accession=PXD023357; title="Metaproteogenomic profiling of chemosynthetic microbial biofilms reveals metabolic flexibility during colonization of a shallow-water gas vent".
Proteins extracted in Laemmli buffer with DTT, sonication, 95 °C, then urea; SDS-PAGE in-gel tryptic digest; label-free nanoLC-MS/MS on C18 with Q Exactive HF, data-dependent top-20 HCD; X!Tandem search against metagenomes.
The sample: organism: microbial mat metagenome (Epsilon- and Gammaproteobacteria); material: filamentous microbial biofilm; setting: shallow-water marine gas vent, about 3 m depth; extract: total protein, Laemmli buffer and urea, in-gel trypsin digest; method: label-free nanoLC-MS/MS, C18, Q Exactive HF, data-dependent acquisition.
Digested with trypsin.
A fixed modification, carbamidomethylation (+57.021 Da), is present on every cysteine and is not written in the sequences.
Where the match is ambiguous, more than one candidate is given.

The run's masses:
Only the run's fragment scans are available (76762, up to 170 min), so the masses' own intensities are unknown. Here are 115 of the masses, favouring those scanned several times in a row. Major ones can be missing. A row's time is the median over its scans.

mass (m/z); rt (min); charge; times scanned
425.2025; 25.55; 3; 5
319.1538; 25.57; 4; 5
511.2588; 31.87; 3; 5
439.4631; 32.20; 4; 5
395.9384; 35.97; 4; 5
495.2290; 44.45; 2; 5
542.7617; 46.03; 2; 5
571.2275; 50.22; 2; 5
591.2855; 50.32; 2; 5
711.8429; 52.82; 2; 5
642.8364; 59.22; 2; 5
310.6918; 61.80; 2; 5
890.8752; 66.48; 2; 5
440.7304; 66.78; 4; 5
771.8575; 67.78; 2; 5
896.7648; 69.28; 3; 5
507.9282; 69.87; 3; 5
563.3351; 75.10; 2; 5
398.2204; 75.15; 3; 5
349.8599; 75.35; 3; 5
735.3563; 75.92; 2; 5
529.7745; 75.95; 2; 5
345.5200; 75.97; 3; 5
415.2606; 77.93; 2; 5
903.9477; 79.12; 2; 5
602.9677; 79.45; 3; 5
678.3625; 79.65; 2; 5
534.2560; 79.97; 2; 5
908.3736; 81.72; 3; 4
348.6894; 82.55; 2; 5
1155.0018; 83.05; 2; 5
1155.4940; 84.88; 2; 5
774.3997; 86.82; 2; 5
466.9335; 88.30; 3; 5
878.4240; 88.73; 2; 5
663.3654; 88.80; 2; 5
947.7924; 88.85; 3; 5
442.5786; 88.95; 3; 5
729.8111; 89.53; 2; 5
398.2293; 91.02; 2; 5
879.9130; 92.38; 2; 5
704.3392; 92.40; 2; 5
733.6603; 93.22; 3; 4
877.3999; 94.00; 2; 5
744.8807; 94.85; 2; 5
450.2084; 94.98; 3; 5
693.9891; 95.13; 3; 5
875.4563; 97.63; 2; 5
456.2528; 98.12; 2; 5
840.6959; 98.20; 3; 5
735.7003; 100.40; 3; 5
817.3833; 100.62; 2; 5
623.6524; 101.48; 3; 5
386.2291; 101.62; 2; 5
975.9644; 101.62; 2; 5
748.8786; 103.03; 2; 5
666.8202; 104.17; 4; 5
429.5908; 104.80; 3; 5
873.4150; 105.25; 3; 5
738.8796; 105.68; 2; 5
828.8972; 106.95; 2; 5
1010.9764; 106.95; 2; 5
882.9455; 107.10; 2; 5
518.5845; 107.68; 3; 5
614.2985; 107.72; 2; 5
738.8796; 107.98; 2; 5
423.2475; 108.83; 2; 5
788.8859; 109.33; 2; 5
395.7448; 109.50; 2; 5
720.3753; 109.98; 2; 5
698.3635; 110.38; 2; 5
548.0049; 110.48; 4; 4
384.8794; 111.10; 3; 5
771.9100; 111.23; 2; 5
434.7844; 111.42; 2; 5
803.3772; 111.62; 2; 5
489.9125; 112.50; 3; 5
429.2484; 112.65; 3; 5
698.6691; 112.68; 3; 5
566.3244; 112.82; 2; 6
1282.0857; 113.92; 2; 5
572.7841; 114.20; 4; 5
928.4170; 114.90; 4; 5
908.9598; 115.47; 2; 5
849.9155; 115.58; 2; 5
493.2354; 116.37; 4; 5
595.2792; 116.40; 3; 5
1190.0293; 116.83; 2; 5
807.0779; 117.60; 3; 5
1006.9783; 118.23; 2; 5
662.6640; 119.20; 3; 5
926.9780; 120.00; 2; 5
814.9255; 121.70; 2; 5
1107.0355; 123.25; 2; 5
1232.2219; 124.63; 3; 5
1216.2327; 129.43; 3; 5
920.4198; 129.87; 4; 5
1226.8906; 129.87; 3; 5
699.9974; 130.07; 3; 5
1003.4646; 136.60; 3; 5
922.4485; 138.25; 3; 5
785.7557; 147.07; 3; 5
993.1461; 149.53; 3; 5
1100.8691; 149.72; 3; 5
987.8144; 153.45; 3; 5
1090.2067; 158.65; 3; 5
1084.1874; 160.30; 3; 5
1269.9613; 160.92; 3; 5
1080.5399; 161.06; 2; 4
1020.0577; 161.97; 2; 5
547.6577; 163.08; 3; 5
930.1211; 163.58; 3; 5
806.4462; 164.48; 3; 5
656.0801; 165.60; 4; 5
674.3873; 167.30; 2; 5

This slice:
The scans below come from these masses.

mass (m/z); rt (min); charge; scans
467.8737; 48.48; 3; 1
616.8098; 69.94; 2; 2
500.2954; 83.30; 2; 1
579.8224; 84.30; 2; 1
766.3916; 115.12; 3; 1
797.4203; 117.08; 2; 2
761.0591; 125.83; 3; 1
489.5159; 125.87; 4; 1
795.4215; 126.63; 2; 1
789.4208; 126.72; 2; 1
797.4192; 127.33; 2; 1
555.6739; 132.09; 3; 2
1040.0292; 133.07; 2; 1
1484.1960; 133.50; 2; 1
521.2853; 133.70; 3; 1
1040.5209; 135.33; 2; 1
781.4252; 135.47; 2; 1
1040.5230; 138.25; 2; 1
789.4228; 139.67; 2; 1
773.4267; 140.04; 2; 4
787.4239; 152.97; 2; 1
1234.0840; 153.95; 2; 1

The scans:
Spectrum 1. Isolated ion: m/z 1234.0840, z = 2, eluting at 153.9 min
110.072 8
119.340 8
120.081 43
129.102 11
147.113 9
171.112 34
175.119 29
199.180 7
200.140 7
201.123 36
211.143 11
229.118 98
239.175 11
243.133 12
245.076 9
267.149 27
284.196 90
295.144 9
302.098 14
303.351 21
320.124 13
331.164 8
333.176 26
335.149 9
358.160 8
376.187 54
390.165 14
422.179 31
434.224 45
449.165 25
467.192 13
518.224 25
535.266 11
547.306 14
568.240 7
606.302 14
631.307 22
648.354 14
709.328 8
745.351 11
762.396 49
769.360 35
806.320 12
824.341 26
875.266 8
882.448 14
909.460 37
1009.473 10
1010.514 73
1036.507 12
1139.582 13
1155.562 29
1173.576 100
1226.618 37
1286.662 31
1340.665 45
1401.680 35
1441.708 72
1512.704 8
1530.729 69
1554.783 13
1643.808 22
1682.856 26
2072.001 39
Peak identities:
- y1 +K, 147.113
- y3 +GE, 333.176
- y4 +T, 434.224
- y5 +L, 547.306
- y6 +T, 648.354
- y7 +N, 762.396
- y8 +F, 909.460
- y9 +T, 1010.514
- y10 +Y, 1173.576
- y11 +I, 1286.662
- y12 +D, 1401.680
- y13 +E, 1530.729
- y14 +I, 1643.808
- b2 +VE, 229.118
- b3 +F, 376.187
- b7, 824.341
- y1-H2O, 129.102
- y10-H2O, 1155.562
- y13-H2O, 1512.704
- a2, 201.123
- internal EI, 243.133
- internal DE, 245.076
- internal FF-CO, 267.149
- internal FF, 295.144
- internal GDE, 302.098
- internal FGD, 320.124
- internal DEI, 358.160
- internal FGDE, 449.165
- internal FFGD, 467.192
- immonium F, 120.081
Sequence: VEFFGDEIEDIYTFNTLTGEK
Probability correct: 0.99

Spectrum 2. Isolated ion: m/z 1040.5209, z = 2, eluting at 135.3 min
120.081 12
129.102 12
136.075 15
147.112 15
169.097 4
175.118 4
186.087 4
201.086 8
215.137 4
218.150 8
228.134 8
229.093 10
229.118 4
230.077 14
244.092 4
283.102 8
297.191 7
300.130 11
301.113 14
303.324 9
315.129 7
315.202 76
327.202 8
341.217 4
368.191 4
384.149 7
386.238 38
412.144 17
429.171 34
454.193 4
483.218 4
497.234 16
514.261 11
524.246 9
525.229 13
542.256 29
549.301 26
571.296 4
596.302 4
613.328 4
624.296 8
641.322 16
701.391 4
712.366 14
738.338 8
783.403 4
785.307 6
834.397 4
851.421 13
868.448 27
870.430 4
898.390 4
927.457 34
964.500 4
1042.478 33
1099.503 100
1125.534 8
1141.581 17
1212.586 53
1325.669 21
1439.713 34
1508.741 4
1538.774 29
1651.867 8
Peak identities:
- y1 +K, 147.112
- y2 +A, 218.150
- y3 +P, 315.202
- y4 +A, 386.238
- y5 +Y, 549.301
- y6 +Y, 712.366
- y7 +A, 783.403
- y8 +S, 870.430
- y9 +G, 927.457
- y10 +D, 1042.478
- y11 +G, 1099.503
- y12 +L, 1212.586
- y13 +L, 1325.669
- y14 +N, 1439.713
- y15 +V, 1538.774
- y16 +I, 1651.867
- b3 +N[Deamidated]GG, 230.077
- b4 +A, 301.113
- b5 +Q, 429.171
- b6 +I, 542.256
- b7 +V, 641.322
- b9 +NL, 868.448
- y1-H2O, 129.102
- y3-H2O, 297.191
- b4-H2O, 283.102
- b5-NH3, 412.144
- b6-H2O, 524.246
- b6-NH3, 525.229
- b7-NH3, 624.296
- b8-NH3, 738.338
- b9-NH3, 851.421
- b10-NH3, 964.500
- a6, 514.261
- a7, 613.328
- internal AP, 169.097
- internal GGA, 186.087
- internal NL, 228.134
- internal IVN, 327.202
- internal QIV, 341.217
- immonium Y, 136.075
Sequence: N[Deamidated]GGAQIVNLLGDGSAYYAPAK
Probability correct: 0.80
Other contenders: NGGAQ[Deamidated]IVNLLGDGSAYYAPAK (prob. 0.10)

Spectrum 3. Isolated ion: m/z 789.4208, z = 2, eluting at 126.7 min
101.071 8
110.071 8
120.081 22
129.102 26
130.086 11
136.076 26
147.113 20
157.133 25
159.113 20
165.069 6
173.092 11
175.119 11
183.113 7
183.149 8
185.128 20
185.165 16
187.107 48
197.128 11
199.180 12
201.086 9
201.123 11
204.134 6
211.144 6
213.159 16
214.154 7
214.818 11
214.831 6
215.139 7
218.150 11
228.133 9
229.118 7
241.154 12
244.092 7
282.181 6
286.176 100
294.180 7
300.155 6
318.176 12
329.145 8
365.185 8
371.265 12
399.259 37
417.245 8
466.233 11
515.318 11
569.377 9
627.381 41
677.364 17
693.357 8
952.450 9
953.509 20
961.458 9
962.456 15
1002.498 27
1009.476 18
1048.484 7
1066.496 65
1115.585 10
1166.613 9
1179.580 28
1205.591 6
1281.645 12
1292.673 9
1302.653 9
Peak identities:
- y1 +K, 147.113
- y2 +A, 218.150
- y3 +M[Oxidation], 365.185
- y4 +T, 466.233
- y7 +GGL, 693.357
- y9 +GW[Oxidation], 952.450
- y10 +G, 1009.476
- y11 +G, 1066.496
- y12 +I, 1179.580
- y13 +I, 1292.673
- b2 +SV, 187.107
- b3 +V, 286.176
- b4 +I, 399.259
- y1-H2O, 129.102
- y1-NH3, 130.086
- y2-NH3, 201.123
- y5-CH4SO, 515.318
- y11-CH4SO, 1002.498
- y11-H2O, 1048.484
- y12-CH4SO, 1115.585
- a2, 159.113
- a4, 371.265
- internal VI-CO, 185.165
- internal LT-H2O, 197.128
- internal VI, 213.159
- internal LT, 215.139
- internal IGG, 228.133
Sequence: SVVIIGGGW[Oxidation]GGLTM[Oxidation]AK
Probability correct: 0.75

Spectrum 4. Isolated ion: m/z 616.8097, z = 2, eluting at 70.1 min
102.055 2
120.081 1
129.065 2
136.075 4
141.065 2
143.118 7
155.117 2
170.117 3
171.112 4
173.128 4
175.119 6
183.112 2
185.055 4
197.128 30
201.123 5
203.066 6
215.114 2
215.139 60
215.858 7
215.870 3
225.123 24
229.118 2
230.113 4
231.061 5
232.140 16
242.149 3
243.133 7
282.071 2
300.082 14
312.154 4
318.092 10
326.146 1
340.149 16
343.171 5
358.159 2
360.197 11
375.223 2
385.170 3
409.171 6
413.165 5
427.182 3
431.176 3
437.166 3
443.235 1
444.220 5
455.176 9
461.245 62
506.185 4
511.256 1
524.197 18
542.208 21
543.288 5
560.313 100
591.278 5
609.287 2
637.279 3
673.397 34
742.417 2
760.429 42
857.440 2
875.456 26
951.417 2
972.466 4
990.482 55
Peak identities:
- y1 +R, 175.119
- y2 +G, 232.140
- y3 +Q, 360.197
- y4 +T, 461.245
- y5 +V, 560.313
- y6 +I, 673.397
- y7 +S, 760.429
- y8 +D, 875.456
- y9 +D, 990.482
- b2 +EL, 243.133
- b3 +D, 358.159
- y2-NH3, 215.114
- y3-NH3, 343.171
- y4-H2O, 443.235
- y4-NH3, 444.220
- y5-NH3, 543.288
- y7-H2O, 742.417
- y8-H2O, 857.440
- y9-H2O, 972.466
- b2-H2O, 225.123
- b3-H2O, 340.149
- b4-H2O, 455.176
- b5-H2O, 542.208
- a1, 102.055
- a2, 215.139
- internal SI-CO, 173.128
- internal SI-H2O, 183.112
- internal DS-H2O, 185.055
- internal SI, 201.123
- internal DS, 203.066
- internal LD, 229.118
- internal TQ, 230.113
- internal DD, 231.061
- internal DDS-H2O, 300.082
- internal DDS, 318.092
- internal LDDS, 431.176
Sequence: ELDDSIVTQGR
Probability correct: 0.99

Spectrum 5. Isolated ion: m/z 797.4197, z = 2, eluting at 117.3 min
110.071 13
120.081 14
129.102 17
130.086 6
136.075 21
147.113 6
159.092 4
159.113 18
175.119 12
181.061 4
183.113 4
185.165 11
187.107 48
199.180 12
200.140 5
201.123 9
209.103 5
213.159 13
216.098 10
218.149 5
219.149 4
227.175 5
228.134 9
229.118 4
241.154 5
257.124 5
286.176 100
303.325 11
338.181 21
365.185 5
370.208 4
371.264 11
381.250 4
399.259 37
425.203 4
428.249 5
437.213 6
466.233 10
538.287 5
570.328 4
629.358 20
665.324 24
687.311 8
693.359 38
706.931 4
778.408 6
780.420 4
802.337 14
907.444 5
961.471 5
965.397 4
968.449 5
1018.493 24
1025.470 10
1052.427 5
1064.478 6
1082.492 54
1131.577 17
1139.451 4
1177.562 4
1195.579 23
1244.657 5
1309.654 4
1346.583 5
Peak identities:
- y1 +K, 147.113
- y2 +A, 218.149
- y3 +M[Oxidation], 365.185
- y4 +T, 466.233
- y7 +GGL, 693.359
- y9 +GW[Dioxidation], 968.449
- y10 +G, 1025.470
- y11 +G, 1082.492
- y12 +I, 1195.579
- b2 +SV, 187.107
- b3 +V, 286.176
- b4 +I, 399.259
- y1-H2O, 129.102
- y1-NH3, 130.086
- y2-H2O, 200.140
- y2-NH3, 201.123
- y7-CH4SO, 629.358
- y10-CH4SO, 961.471
- y11-CH4SO, 1018.493
- y11-H2O, 1064.478
- y12-CH4SO, 1131.577
- y12-H2O, 1177.562
- y13-CH4SO, 1244.657
- b4-H2O, 381.250
- a2, 159.113
- a4, 371.264
- internal VI-CO, 185.165
- internal II-CO, 199.180
- internal VI, 213.159
- internal II, 227.175
- internal IGG, 228.134
- immonium W, 159.092
Sequence: SVVIIGGGW[Dioxidation]GGLTM[Oxidation]AK
Probability correct: 0.90

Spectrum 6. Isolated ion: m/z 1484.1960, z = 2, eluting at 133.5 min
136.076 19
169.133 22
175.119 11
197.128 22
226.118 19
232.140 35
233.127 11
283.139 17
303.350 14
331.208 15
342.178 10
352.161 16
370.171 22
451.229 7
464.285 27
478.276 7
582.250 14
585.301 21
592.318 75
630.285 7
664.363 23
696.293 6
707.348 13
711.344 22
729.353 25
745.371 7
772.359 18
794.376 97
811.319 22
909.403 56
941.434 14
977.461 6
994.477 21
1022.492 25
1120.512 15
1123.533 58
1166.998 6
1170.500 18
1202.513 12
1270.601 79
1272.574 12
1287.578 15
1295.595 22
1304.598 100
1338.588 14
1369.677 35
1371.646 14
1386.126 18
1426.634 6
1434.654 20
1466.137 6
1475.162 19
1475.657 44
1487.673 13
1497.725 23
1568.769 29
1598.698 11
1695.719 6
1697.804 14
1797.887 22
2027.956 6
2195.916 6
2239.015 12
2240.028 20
Peak identities: no ion series assigned
Sequence: no confident match

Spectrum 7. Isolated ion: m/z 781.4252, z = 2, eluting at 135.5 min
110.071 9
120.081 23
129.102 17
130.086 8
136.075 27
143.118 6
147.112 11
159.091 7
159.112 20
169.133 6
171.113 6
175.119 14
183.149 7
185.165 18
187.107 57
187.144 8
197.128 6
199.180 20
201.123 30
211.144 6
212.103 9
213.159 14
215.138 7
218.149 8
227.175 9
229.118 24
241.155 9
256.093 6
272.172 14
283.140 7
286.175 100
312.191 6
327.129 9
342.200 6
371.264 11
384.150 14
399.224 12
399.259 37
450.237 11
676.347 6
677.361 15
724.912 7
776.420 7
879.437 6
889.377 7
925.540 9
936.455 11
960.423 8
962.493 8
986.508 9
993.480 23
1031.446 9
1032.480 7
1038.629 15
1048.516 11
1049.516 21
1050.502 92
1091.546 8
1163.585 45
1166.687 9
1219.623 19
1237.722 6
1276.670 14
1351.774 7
Compared with scan 5, the neutral mass is about 31.99 Da lighter. Shared peaks include that scan's b2, b3, b4, y1 and y2. Shifted by that mass: that scan's y9 to 936.455, y10 to 993.480, y11 to 1050.502, y12 to 1163.585.
Peak identities:
- y1 +K, 147.112
- y2 +A, 218.149
- y4 +TM, 450.237
- y7 +GGL, 677.361
- y8 +W[Oxidation], 879.437
- y9 +G, 936.455
- y10 +G, 993.480
- y11 +G, 1050.502
- y12 +I, 1163.585
- y13 +I, 1276.670
- b2 +SV, 187.107
- b3 +V, 286.175
- b4 +I, 399.259
- y1-H2O, 129.102
- y1-NH3, 130.086
- y2-NH3, 201.123
- a2, 159.112
- a4, 371.264
- internal IG-CO, 143.118
- internal IG, 171.113
- internal VI-CO, 185.165
- internal LT-CO, 187.144
- internal LT-H2O, 197.128
- internal II-CO, 199.180
- internal VI, 213.159
- internal LT, 215.138
- internal II, 227.175
- immonium W, 159.091
Sequence: SVVIIGGGW[Oxidation]GGLTMAK
Probability correct: 0.80
Other contenders: SVVIIGGGWGGLTM[Oxidation]AK (prob. 0.20)

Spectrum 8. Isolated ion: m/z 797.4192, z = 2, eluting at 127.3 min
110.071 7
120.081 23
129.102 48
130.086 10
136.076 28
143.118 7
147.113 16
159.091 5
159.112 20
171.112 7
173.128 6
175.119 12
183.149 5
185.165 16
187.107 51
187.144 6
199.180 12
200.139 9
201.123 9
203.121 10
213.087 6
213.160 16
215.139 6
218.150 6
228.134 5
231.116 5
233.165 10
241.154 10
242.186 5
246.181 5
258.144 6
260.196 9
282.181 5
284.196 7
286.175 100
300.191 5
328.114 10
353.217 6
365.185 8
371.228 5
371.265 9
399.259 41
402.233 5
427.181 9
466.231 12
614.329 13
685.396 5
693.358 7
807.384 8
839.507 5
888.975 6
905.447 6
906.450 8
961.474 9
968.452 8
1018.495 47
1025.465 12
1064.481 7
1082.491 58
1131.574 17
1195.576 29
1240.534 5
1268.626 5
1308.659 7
Same precursor as scan 5, but 10 min later. The peaks in common include that scan's y2, y3, y4, y7, y9, y10, y11 and y12.
Peak identities:
- y1 +K, 147.113
- y2 +A, 218.150
- y3 +M[Oxidation], 365.185
- y4 +T, 466.231
- y7 +GGL, 693.358
- y9 +GW[Dioxidation], 968.452
- y10 +G, 1025.465
- y11 +G, 1082.491
- y12 +I, 1195.576
- y13 +I, 1308.659
- b2 +SV, 187.107
- b3 +V, 286.175
- b4 +I, 399.259
- y1-H2O, 129.102
- y1-NH3, 130.086
- y2-H2O, 200.139
- y2-NH3, 201.123
- y4-CH4SO, 402.233
- y10-CH4SO, 961.474
- y11-CH4SO, 1018.495
- y11-H2O, 1064.481
- y12-CH4SO, 1131.574
- a2, 159.112
- a4, 371.265
- internal IG-CO, 143.118
- internal IG, 171.112
- internal VI-CO, 185.165
- internal LT-CO, 187.144
- internal VI, 213.160
- internal LT, 215.139
- internal IGG, 228.134
- internal IIG, 284.196
- immonium W, 159.091
Sequence: SVVIIGGGW[Dioxidation]GGLTM[Oxidation]AK
Probability correct: 0.85

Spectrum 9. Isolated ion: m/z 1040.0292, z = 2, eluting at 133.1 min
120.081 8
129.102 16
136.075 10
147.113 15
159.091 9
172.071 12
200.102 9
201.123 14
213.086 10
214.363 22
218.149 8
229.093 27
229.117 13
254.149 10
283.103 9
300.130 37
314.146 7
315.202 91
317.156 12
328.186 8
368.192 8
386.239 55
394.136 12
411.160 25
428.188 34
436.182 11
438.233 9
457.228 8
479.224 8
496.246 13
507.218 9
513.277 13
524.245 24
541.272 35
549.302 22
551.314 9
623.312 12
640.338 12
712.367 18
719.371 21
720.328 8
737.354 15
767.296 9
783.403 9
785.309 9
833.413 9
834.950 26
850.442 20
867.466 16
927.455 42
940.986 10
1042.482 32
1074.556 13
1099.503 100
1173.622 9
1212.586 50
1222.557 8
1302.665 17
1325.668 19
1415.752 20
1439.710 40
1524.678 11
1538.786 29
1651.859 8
Peak identities:
- y1 +K, 147.113
- y2 +A, 218.149
- y3 +P, 315.202
- y4 +A, 386.239
- y5 +Y, 549.302
- y6 +Y, 712.367
- y7 +A, 783.403
- y9 +GS, 927.455
- y10 +D, 1042.482
- y11 +G, 1099.503
- y12 +L, 1212.586
- y13 +L, 1325.668
- y14 +N, 1439.710
- y15 +V, 1538.786
- y16 +I, 1651.859
- b2 +NG, 172.071
- b3 +G, 229.093
- b4 +A, 300.130
- b5 +Q, 428.188
- b6 +I, 541.272
- b7 +V, 640.338
- b9 +NL, 867.466
- y1-H2O, 129.102
- y2-NH3, 201.123
- b4-NH3, 283.103
- b5-NH3, 411.160
- b6-NH3, 524.245
- b7-NH3, 623.312
- b8-NH3, 737.354
- b9-NH3, 850.442
- a6, 513.277
- internal AQ, 200.102
- internal GGAQ, 314.146
- immonium Y, 136.075
Sequence: NGGAQIVNLLGDGSAYYAPAK
Probability correct: 0.99

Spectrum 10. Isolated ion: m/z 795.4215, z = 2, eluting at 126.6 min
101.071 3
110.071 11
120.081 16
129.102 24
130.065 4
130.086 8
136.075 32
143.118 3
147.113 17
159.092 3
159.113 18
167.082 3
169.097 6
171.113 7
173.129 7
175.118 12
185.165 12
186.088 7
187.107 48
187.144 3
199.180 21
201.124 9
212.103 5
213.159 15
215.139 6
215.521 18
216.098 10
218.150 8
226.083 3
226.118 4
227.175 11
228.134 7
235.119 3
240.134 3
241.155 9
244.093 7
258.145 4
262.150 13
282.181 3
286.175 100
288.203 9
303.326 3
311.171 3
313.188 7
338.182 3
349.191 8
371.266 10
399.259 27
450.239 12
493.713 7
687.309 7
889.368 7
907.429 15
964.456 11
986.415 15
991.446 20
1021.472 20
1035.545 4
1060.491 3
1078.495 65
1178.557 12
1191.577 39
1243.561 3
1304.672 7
Compared with scan 8, the neutral mass is about 4.00 Da lighter. Recurring here: that scan's b2, b3, b4, y1 and y2. Shifted by that mass: that scan's y9 to 964.456, y10 to 1021.472, y11 to 1078.495, y12 to 1191.577, y13 to 1304.672.
Peak identities:
- y1 +K, 147.113
- y2 +A, 218.150
- y3 +M, 349.191
- y8, 907.429
- y9 +G, 964.456
- y10 +G, 1021.472
- y11 +G, 1078.495
- y12 +I, 1191.577
- y13 +I, 1304.672
- b2 +SV, 187.107
- b3 +V, 286.175
- b4 +I, 399.259
- y1-H2O, 129.102
- y1-NH3, 130.086
- y2-NH3, 201.124
- y11-H2O, 1060.491
- b2-H2O, 169.097
- a2, 159.113
- a4, 371.266
- internal IG-CO, 143.118
- internal IG, 171.113
- internal VI-CO, 185.165
- internal II-CO, 199.180
- internal VI, 213.159
- internal II, 227.175
- internal IGG, 228.134
- immonium W, 159.092
Sequence: SVVIIGGGW[Oxidation]GGLT[Formyl]MAK
Probability correct: 0.75
Other contenders: SVVIIGGGWGGLT[Formyl]M[Oxidation]AK (prob. 0.15)

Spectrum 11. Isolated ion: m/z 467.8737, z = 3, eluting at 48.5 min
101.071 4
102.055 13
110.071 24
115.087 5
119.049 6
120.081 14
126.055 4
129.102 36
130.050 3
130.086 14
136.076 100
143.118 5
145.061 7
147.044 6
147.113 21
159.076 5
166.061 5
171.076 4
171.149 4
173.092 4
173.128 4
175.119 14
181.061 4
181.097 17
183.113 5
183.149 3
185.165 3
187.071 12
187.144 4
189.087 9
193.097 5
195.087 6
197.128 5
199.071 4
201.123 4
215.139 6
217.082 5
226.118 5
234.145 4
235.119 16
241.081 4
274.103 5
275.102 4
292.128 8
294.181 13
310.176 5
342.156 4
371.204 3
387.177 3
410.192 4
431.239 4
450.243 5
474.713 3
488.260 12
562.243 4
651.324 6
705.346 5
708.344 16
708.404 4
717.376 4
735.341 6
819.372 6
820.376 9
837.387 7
Peak identities:
- y1 +K, 147.113
- y2 +F, 294.181
- y3 +H, 431.239
- y4 +G, 488.260
- y5 +Y, 651.324
- y6 +G, 708.344
- y7 +E, 837.387
- y1-H2O, 129.102
- y1-NH3, 130.086
- y7-H2O, 819.372
- y7-H2O²⁺, 410.192
- y8-H2O²⁺, 474.713
- internal TG, 159.076
- internal GE, 187.071
- internal GH, 195.087
- internal GHF, 342.156
- immonium E, 102.055
- immonium H, 110.071
- immonium F, 120.081
- immonium Y, 136.076
Sequence: YNTGEEGYGHFK
Probability correct: 0.99

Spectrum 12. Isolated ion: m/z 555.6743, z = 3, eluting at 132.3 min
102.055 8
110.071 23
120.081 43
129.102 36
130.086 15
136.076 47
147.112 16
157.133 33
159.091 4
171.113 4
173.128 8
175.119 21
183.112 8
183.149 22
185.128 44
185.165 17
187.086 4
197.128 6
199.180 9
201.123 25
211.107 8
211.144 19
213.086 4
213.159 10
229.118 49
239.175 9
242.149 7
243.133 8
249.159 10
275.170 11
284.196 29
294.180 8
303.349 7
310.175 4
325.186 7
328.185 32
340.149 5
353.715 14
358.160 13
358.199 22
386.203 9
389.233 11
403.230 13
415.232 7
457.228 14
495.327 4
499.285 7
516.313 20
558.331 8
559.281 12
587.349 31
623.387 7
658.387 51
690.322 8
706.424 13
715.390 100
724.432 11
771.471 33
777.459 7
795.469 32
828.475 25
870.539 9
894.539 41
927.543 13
Peak identities:
- y1 +K, 147.112
- y3 +GA, 275.170
- y4 +Q, 403.230
- y5 +I, 516.313
- y6 +A, 587.349
- y6²⁺, 294.180
- y7 +A, 658.387
- y8 +I, 771.471
- y9 +V, 870.539
- b5, 495.327
- b6 +Q, 623.387
- b7 +T, 724.432
- b8 +A, 795.469
- b9 +V, 894.539
- y1-H2O, 129.102
- y1-NH3, 130.086
- y2-NH3, 201.123
- y4-NH3, 386.203
- y5-NH3, 499.285
- b4-NH3²⁺, 183.112
- b7-H2O, 706.424
- b7-H2O²⁺, 353.715
- b8-H2O, 777.459
- b8-H2O²⁺, 389.233
- internal AVI, 284.196
Sequence: KGPVLQTAVIAAIQGAK
Probability correct: 0.99

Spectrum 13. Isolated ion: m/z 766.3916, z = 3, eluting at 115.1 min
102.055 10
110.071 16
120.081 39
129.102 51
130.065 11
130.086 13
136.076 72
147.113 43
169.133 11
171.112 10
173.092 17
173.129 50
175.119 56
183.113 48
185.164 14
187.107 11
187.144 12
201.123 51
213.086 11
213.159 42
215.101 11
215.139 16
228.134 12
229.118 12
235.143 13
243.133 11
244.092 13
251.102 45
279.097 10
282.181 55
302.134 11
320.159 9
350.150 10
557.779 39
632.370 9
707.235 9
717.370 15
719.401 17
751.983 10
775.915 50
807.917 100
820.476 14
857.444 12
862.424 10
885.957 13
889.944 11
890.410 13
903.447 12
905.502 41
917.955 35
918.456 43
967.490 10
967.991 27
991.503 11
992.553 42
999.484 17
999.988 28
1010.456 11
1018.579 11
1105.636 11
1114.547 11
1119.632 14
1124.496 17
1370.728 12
Peak identities:
- y1 +R, 175.119
- y6, 632.370
- y7 +S, 719.401
- y9 +SV, 905.502
- y10 +I, 1018.579
- y11 +T, 1119.632
- y14 +GGH, 1370.728
- y16²⁺ +PM[Oxidation], 807.917
- y18²⁺ +GY, 917.955
- y19²⁺ +Y, 999.484
- b2 +VT, 201.123
- y16-CH4SO²⁺, 775.915
- y18-CH4SO²⁺, 885.957
- y19-CH4SO²⁺, 967.490
- b2-H2O, 183.113
- b3-H2O, 282.181
- a2, 173.129
- internal GI, 171.112
- internal IV-CO, 185.164
- internal SV, 187.107
- internal TI-CO, 187.144
- internal IV, 213.159
- internal TI, 215.139
- internal VYG, 320.159
- immonium H, 110.071
- immonium Y, 136.076
- y18²⁺ iso1, 918.456
- y19²⁺ iso1, 999.988
Sequence: VTVYGYPM[Oxidation]GGHTISVSTGIVSR
Probability correct: 0.99

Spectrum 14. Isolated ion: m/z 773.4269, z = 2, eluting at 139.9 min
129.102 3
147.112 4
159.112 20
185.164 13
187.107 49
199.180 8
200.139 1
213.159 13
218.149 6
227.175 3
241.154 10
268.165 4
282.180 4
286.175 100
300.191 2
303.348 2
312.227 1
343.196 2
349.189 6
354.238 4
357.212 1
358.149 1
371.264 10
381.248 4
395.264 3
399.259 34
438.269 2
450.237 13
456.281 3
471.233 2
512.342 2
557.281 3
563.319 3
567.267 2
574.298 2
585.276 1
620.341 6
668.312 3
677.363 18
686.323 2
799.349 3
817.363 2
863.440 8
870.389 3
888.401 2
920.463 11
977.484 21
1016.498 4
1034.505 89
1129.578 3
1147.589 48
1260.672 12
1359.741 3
Against scan 8, this peptide measures about 47.98 Da lighter. Recurring here: scan 8's b2, b3, b4, y1 and y2. Shifted by that mass: scan 8's y9 to 920.463, y10 to 977.484, y11 to 1034.505, y12 to 1147.589, y13 to 1260.672.
Peak identities:
- y1 +K, 147.112
- y2 +A, 218.149
- y3 +M, 349.189
- y4 +T, 450.237
- y5 +L, 563.319
- y6 +G, 620.341
- y7 +G, 677.363
- y8 +W, 863.440
- y9 +G, 920.463
- y10 +G, 977.484
- y11 +G, 1034.505
- y12 +I, 1147.589
- y12²⁺, 574.298
- y13 +I, 1260.672
- y14 +V, 1359.741
- b2 +SV, 187.107
- b3 +V, 286.175
- b4 +I, 399.259
- b5 +I, 512.342
- y1-H2O, 129.102
- y2-H2O, 200.139
- y11-H2O, 1016.498
- y12-H2O, 1129.578
- b3-H2O, 268.165
- b4-H2O, 381.248
- a2, 159.112
- a4, 371.264
- internal VI-CO, 185.164
- internal II-CO, 199.180
- internal VI, 213.159
- internal II, 227.175
- internal VVI, 312.227
- internal GGGW, 358.149
Sequence: SVVIIGGGWGGLTMAK
Probability correct: 0.99

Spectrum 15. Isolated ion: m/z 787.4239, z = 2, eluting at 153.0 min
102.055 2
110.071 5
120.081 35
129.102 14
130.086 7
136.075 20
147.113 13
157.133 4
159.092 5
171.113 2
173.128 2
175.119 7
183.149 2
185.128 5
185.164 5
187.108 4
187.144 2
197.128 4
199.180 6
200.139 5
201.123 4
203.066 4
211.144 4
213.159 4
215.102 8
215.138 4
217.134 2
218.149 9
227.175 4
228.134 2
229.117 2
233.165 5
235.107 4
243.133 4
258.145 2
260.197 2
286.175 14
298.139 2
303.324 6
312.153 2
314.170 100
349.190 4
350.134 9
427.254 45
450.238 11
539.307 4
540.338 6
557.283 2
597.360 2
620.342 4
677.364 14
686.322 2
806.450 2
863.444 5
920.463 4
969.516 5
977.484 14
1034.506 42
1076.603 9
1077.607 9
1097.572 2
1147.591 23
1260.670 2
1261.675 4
Relative to scan 14, the neutral mass is about 27.99 Da heavier. Shared peaks include scan 14's y6, y7, y8, y9, y10, y11, y12 and y13. Shifted by that mass: that scan's b2 to 215.102, b3 to 314.170, b4 to 427.254, b5 to 540.338.
Peak identities:
- y1 +K, 147.113
- y2 +A, 218.149
- y3 +M, 349.190
- y4 +T, 450.238
- y6 +GL, 620.342
- y7 +G, 677.364
- y8 +W, 863.444
- y9 +G, 920.463
- y10 +G, 977.484
- y11 +G, 1034.506
- y12 +I, 1147.591
- y13 +I, 1260.670
- b2 +[Formyl]-SV, 215.102
- b3 +V, 314.170
- b4 +I, 427.254
- b5 +I, 540.338
- b6 +G, 597.360
- y1-H2O, 129.102
- y1-NH3, 130.086
- y2-H2O, 200.139
- y2-NH3, 201.123
- a2, 187.108
- a3, 286.175
- internal IG, 171.113
- internal VI-CO, 185.164
- internal LT-CO, 187.144
- internal LT-H2O, 197.128
- internal II-CO, 199.180
- internal VI, 213.159
- internal LT, 215.138
- internal II, 227.175
- internal IGG, 228.134
- immonium W, 159.092
Sequence: [Formyl]-SVVIIGGGWGGLTMAK
Probability correct: 0.60
Other contenders: S[Formyl]VVIIGGGWGGLTMAK (prob. 0.30)

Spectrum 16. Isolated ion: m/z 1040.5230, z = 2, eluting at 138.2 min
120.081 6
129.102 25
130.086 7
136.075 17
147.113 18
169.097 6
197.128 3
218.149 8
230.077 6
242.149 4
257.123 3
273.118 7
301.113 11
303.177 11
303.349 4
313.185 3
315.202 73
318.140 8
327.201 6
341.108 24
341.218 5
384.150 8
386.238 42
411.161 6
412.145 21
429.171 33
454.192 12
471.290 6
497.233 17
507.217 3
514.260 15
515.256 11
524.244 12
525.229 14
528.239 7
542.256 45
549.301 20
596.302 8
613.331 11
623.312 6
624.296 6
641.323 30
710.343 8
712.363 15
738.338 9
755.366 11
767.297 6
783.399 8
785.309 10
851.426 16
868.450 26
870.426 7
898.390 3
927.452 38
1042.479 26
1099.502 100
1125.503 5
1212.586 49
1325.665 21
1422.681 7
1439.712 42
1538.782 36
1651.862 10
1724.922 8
Against scan 9, this peptide measures about 0.99 Da heavier. The peaks in common include scan 9's y9, y10, y11, y12, y13, y14, y15 and y16. Moved by the same mass: scan 9's b3 to 230.077, b4 to 301.113, b5 to 429.171, b6 to 542.256, b7 to 641.323.
Peak identities:
- y1 +K, 147.113
- y2 +A, 218.149
- y3 +P, 315.202
- y4 +A, 386.238
- y5 +Y, 549.301
- y6 +Y, 712.363
- y7 +A, 783.399
- y8 +S, 870.426
- y9 +G, 927.452
- y10 +D, 1042.479
- y11 +G, 1099.502
- y12 +L, 1212.586
- y13 +L, 1325.665
- y14 +N, 1439.712
- y15 +V, 1538.782
- y16 +I, 1651.862
- b3 +N[Deamidated]GG, 230.077
- b4 +A, 301.113
- b5 +Q, 429.171
- b6 +I, 542.256
- b7 +V, 641.323
- b8 +N, 755.366
- b9 +L, 868.450
- y1-H2O, 129.102
- y1-NH3, 130.086
- y14-NH3, 1422.681
- b5-H2O, 411.161
- b5-NH3, 412.145
- b6-H2O, 524.244
- b6-NH3, 525.229
- b7-H2O, 623.312
- b7-NH3, 624.296
- b8-NH3, 738.338
- b9-NH3, 851.426
- a4, 273.118
- a6, 514.260
- a7, 613.331
- internal AP, 169.097
- internal QI, 242.149
- internal GAQ, 257.123
- internal AQI, 313.185
- internal IVN, 327.201
- internal QIV, 341.218
- immonium Y, 136.075
Sequence: N[Deamidated]GGAQIVNLLGDGSAYYAPAK
Probability correct: 0.95

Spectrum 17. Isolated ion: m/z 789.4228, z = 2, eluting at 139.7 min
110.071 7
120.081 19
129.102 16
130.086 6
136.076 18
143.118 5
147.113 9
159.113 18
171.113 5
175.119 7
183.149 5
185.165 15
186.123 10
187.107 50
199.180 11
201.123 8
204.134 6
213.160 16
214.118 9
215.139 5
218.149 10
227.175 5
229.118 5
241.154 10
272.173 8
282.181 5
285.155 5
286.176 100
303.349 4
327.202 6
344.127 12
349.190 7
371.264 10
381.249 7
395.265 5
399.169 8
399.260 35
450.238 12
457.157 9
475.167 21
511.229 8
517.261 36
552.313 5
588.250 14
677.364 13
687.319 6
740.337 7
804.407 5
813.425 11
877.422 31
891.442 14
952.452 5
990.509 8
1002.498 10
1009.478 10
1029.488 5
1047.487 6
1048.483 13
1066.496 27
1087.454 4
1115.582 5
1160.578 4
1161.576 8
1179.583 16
Relative to scan 8, this peptide measures about 15.99 Da lighter. The peaks in common include that scan's b2, b3, b4, y1 and y2. Shifted by that mass: scan 8's y3 to 349.190, y4 to 450.238, y7 to 677.364, y9 to 952.452, y10 to 1009.478.
Peak identities:
- y1 +K, 147.113
- y2 +A, 218.149
- y3 +M, 349.190
- y4 +T, 450.238
- y7 +GGL, 677.364
- y9 +GW[Dioxidation], 952.452
- y10 +G, 1009.478
- y11 +G, 1066.496
- y12 +I, 1179.583
- b2 +SV, 187.107
- b3 +V, 286.176
- b4 +I, 399.260
- y1-H2O, 129.102
- y1-NH3, 130.086
- y2-NH3, 201.123
- y8-H2O, 877.422
- y11-H2O, 1048.483
- y12-H2O, 1161.576
- b4-H2O, 381.249
- a2, 159.113
- a4, 371.264
- internal IG-CO, 143.118
- internal IG, 171.113
- internal VI-CO, 185.165
- internal II-CO, 199.180
- internal VI, 213.160
- internal LT, 215.139
- internal II, 227.175
- internal IGGG, 285.155
Sequence: SVVIIGGGW[Dioxidation]GGLTMAK
Probability correct: 0.90

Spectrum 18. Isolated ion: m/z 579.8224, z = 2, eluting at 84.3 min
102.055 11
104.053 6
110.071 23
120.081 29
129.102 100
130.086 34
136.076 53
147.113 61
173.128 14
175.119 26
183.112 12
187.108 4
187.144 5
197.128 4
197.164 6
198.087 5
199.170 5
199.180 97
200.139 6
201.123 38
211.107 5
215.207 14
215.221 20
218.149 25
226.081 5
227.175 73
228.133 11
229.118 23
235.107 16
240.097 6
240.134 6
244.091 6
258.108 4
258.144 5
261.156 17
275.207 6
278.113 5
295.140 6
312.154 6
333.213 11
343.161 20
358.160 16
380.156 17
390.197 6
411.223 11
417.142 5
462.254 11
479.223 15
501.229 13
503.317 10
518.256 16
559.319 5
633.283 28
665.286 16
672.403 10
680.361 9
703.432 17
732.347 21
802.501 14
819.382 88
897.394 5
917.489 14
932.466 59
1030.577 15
Peak identities:
- y1 +K, 147.113
- y3 +GG, 261.156
- y4 +E, 390.197
- y5 +Q, 518.256
- y6 +D, 633.283
- y7 +V, 732.347
- y8 +S, 819.382
- y9 +I, 932.466
- b2 +LL, 227.175
- y1-H2O, 129.102
- y1-NH3, 130.086
- y2-NH3, 187.108
- y5-NH3, 501.229
- a2, 199.180
- internal IS-CO, 173.128
- internal IS-H2O, 183.112
- internal IS, 201.123
- internal QE-H2O, 240.097
- internal DQ, 244.091
- internal QE, 258.108
- internal VDQ, 343.161
- immonium E, 102.055
Sequence: LLISVDQEGGK
Probability correct: 0.99

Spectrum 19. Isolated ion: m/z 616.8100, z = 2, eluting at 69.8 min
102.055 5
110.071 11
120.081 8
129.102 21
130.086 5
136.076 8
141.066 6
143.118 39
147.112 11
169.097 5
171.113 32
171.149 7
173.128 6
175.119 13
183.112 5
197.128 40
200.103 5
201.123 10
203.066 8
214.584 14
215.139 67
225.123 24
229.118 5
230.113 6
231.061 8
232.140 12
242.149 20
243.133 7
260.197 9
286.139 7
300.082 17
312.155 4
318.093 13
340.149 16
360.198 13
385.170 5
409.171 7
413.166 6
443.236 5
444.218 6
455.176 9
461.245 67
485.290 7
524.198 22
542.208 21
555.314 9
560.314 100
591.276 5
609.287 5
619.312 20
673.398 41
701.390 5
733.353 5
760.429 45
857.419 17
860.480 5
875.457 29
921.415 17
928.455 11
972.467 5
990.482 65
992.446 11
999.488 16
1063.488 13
Same precursor as scan 4 and at about the same time. Shared peaks include that scan's y2, y3, y4, y5, y6, y7, y8 and y9.
Peak identities:
- y1 +R, 175.119
- y2 +G, 232.140
- y3 +Q, 360.198
- y4 +T, 461.245
- y5 +V, 560.314
- y6 +I, 673.398
- y7 +S, 760.429
- y8 +D, 875.457
- y9 +D, 990.482
- b2 +EL, 243.133
- y4-H2O, 443.236
- y4-NH3, 444.218
- y9-H2O, 972.467
- b2-H2O, 225.123
- b3-H2O, 340.149
- b4-H2O, 455.176
- b5-H2O, 542.208
- a1, 102.055
- a2, 215.139
- internal SI-CO, 173.128
- internal SI-H2O, 183.112
- internal SI, 201.123
- internal DS, 203.066
- internal LD, 229.118
- internal TQ, 230.113
- internal DD, 231.061
- internal DDS-H2O, 300.082
- internal DDS, 318.093
Sequence: ELDDSIVTQGR
Probability correct: 0.99

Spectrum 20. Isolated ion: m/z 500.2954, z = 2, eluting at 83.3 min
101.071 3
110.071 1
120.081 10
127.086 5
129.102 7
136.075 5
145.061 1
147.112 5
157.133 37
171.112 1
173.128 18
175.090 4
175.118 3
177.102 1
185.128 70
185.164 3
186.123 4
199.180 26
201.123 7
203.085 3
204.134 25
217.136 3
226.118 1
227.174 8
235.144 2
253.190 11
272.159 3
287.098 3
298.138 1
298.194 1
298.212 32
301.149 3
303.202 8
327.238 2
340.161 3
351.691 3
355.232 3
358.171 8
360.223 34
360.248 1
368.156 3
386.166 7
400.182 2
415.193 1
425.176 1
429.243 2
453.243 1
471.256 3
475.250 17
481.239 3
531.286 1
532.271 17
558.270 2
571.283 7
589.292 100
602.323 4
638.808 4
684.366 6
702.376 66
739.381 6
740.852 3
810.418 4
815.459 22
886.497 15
Peak identities:
- y1 +K, 147.112
- y2 +G, 204.134
- y3 +V, 303.202
- y4 +G, 360.223
- y5 +N[Deamidated], 475.250
- y6 +G, 532.271
- y7 +G, 589.292
- y8 +I, 702.376
- y8²⁺, 351.691
- y9 +I, 815.459
- y10 +A, 886.497
- b2 +IA, 185.128
- b3 +I, 298.212
- y1-H2O, 129.102
- y2-H2O, 186.123
- a2, 157.133
- internal IG, 171.112
- internal II-CO, 199.180
- internal II, 227.174
- internal GGN[Deamidated]G, 287.098
- internal AIIG, 355.232
Sequence: IAIIGGN[Deamidated]GVGK
Probability correct: 0.99

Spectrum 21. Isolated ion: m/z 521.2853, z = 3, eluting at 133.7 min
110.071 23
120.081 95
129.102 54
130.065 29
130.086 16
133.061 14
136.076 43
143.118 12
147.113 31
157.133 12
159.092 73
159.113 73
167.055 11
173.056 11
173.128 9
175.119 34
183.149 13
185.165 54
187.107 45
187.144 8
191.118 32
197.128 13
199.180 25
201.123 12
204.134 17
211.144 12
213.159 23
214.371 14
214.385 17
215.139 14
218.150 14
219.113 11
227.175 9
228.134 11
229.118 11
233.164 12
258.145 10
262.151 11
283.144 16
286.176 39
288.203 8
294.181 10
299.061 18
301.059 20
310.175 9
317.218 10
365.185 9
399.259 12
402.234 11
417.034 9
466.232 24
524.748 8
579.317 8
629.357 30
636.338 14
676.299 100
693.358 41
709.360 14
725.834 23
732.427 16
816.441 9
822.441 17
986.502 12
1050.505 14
Against scan 14, this peptide measures about 15.99 Da heavier. Shared peaks include that scan's b2, b3, b4, y1 and y2. Moved by the same mass: that scan's y3 to 365.185, y4 to 466.232, y5 to 579.317, y6 to 636.338, y7 to 693.358.
Peak identities:
- y1 +K, 147.113
- y2 +A, 218.150
- y3 +M[Oxidation], 365.185
- y4 +T, 466.232
- y5 +L, 579.317
- y6 +G, 636.338
- y7 +G, 693.358
- y11, 1050.505
- b2 +SV, 187.107
- b3 +V, 286.176
- b4 +I, 399.259
- y1-H2O, 129.102
- y1-NH3, 130.086
- y2-NH3, 201.123
- y4-CH4SO, 402.234
- y7-CH4SO, 629.357
- y11-CH4SO, 986.502
- a2, 159.113
- internal IGG, 228.134
- immonium W, 159.092
Sequence: SVVIIGGGWGGLTM[Oxidation]AK
Probability correct: 0.99

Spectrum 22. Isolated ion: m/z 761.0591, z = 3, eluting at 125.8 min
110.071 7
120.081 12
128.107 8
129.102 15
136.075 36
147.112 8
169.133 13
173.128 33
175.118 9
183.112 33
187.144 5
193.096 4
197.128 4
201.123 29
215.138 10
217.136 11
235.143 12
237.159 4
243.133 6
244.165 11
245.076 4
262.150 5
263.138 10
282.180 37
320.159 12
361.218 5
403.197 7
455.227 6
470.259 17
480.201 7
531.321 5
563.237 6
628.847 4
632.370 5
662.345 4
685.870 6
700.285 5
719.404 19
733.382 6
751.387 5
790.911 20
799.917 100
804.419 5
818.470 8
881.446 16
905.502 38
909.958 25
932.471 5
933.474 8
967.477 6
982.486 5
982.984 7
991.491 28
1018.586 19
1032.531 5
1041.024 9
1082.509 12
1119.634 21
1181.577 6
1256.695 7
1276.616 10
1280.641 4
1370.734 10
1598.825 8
Against scan 13, the neutral mass is about 16.00 Da lighter. Shared peaks include that scan's b2, y1, y6, y7, y9, y10, y11 and y14. Moved by the same mass, divided by the ion's charge: that scan's y16²⁺ to 799.917, y18²⁺ to 909.958, y19²⁺ to 991.491.
Peak identities:
- y1 +R, 175.118
- y2 +S, 262.150
- y3 +V, 361.218
- y5 +GI, 531.321
- y6 +T, 632.370
- y7 +S, 719.404
- y8 +V, 818.470
- y9 +S, 905.502
- y10 +I, 1018.586
- y11 +T, 1119.634
- y12 +H, 1256.695
- y12²⁺, 628.847
- y14 +GG, 1370.734
- y14²⁺, 685.870
- y15²⁺ +M, 751.387
- y16 +P, 1598.825
- y16²⁺, 799.917
- y17²⁺ +Y, 881.446
- y18²⁺ +G, 909.958
- y19²⁺ +Y, 991.491
- y20²⁺ +V, 1041.024
- b2 +VT, 201.123
- y16-H2O²⁺, 790.911
- y19-H2O²⁺, 982.486
- y19-NH3²⁺, 982.984
- b2-H2O, 183.112
- b3-H2O, 282.180
- a2, 173.128
- internal TI-CO, 187.144
- internal TI-H2O, 197.128
- internal TI, 215.138
- internal VY-CO, 235.143
- internal VY, 263.138
- internal VYG, 320.159
- internal PMGGH, 480.201
- immonium H, 110.071
- immonium Y, 136.075
Sequence: VTVYGYPMGGHTISVSTGIVSR
Probability correct: 0.99

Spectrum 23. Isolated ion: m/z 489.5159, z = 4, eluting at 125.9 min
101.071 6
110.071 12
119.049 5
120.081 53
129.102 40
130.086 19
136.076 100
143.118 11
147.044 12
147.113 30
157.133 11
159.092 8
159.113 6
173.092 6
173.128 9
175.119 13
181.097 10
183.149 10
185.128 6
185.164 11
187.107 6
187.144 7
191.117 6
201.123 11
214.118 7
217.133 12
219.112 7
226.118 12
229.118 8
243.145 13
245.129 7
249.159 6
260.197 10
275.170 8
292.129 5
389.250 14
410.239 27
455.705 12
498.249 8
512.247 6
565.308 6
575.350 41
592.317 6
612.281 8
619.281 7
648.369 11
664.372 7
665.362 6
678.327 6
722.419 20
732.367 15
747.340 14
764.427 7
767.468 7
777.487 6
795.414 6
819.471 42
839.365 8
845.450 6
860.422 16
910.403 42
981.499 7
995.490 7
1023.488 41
Peak identities:
- y1 +K, 147.113
- y3 +NK, 389.250
- y5 +SV, 575.350
- y6 +F, 722.419
- y7 +P, 819.471
- y7²⁺, 410.239
- b2 +YQ, 292.129
- b6, 839.365
- b7 +A, 910.403
- b7²⁺, 455.705
- b8 +I, 1023.488
- b8²⁺, 512.247
- y1-H2O, 129.102
- y1-NH3, 130.086
- a8, 995.490
- internal AI-CO, 157.133
- internal SV-CO, 159.113
- internal AI, 185.128
- internal SV, 187.107
- internal VN, 214.118
- internal PF-CO, 217.133
- internal NK, 243.145
- internal PF, 245.129
- immonium Q, 101.071
- immonium F, 120.081
- immonium Y, 136.076
Sequence: YQDRFEAIIPFSVNKK
Probability correct: 0.99

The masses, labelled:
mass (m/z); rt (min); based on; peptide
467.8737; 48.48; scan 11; YNTGEEGYGHFK
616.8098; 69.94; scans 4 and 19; ELDDSIVTQGR
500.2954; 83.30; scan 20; IAIIGGN[Deamidated]GVGK
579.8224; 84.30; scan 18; LLISVDQEGGK
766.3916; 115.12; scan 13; VTVYGYPM[Oxidation]GGHTISVSTGIVSR
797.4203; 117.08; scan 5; SVVIIGGGW[Dioxidation]GGLTM[Oxidation]AK
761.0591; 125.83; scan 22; VTVYGYPMGGHTISVSTGIVSR
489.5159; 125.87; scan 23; YQDRFEAIIPFSVNKK
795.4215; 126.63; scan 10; SVVIIGGGW[Oxidation]GGLT[Formyl]MAK (site uncertain)
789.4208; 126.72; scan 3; SVVIIGGGW[Oxidation]GGLTM[Oxidation]AK (uncertain)
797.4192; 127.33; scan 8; SVVIIGGGW[Dioxidation]GGLTM[Oxidation]AK
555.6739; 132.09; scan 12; KGPVLQTAVIAAIQGAK
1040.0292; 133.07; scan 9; NGGAQIVNLLGDGSAYYAPAK
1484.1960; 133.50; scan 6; unassigned
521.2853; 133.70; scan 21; SVVIIGGGWGGLTM[Oxidation]AK
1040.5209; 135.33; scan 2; N[Deamidated]GGAQIVNLLGDGSAYYAPAK (uncertain)
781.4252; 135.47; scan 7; SVVIIGGGW[Oxidation]GGLTMAK (site uncertain)
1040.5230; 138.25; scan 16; N[Deamidated]GGAQIVNLLGDGSAYYAPAK
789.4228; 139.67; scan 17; SVVIIGGGW[Dioxidation]GGLTMAK
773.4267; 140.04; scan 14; SVVIIGGGWGGLTMAK
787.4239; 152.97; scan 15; [Formyl]-SVVIIGGGWGGLTMAK (site uncertain)
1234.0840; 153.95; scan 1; VEFFGDEIEDIYTFNTLTGEK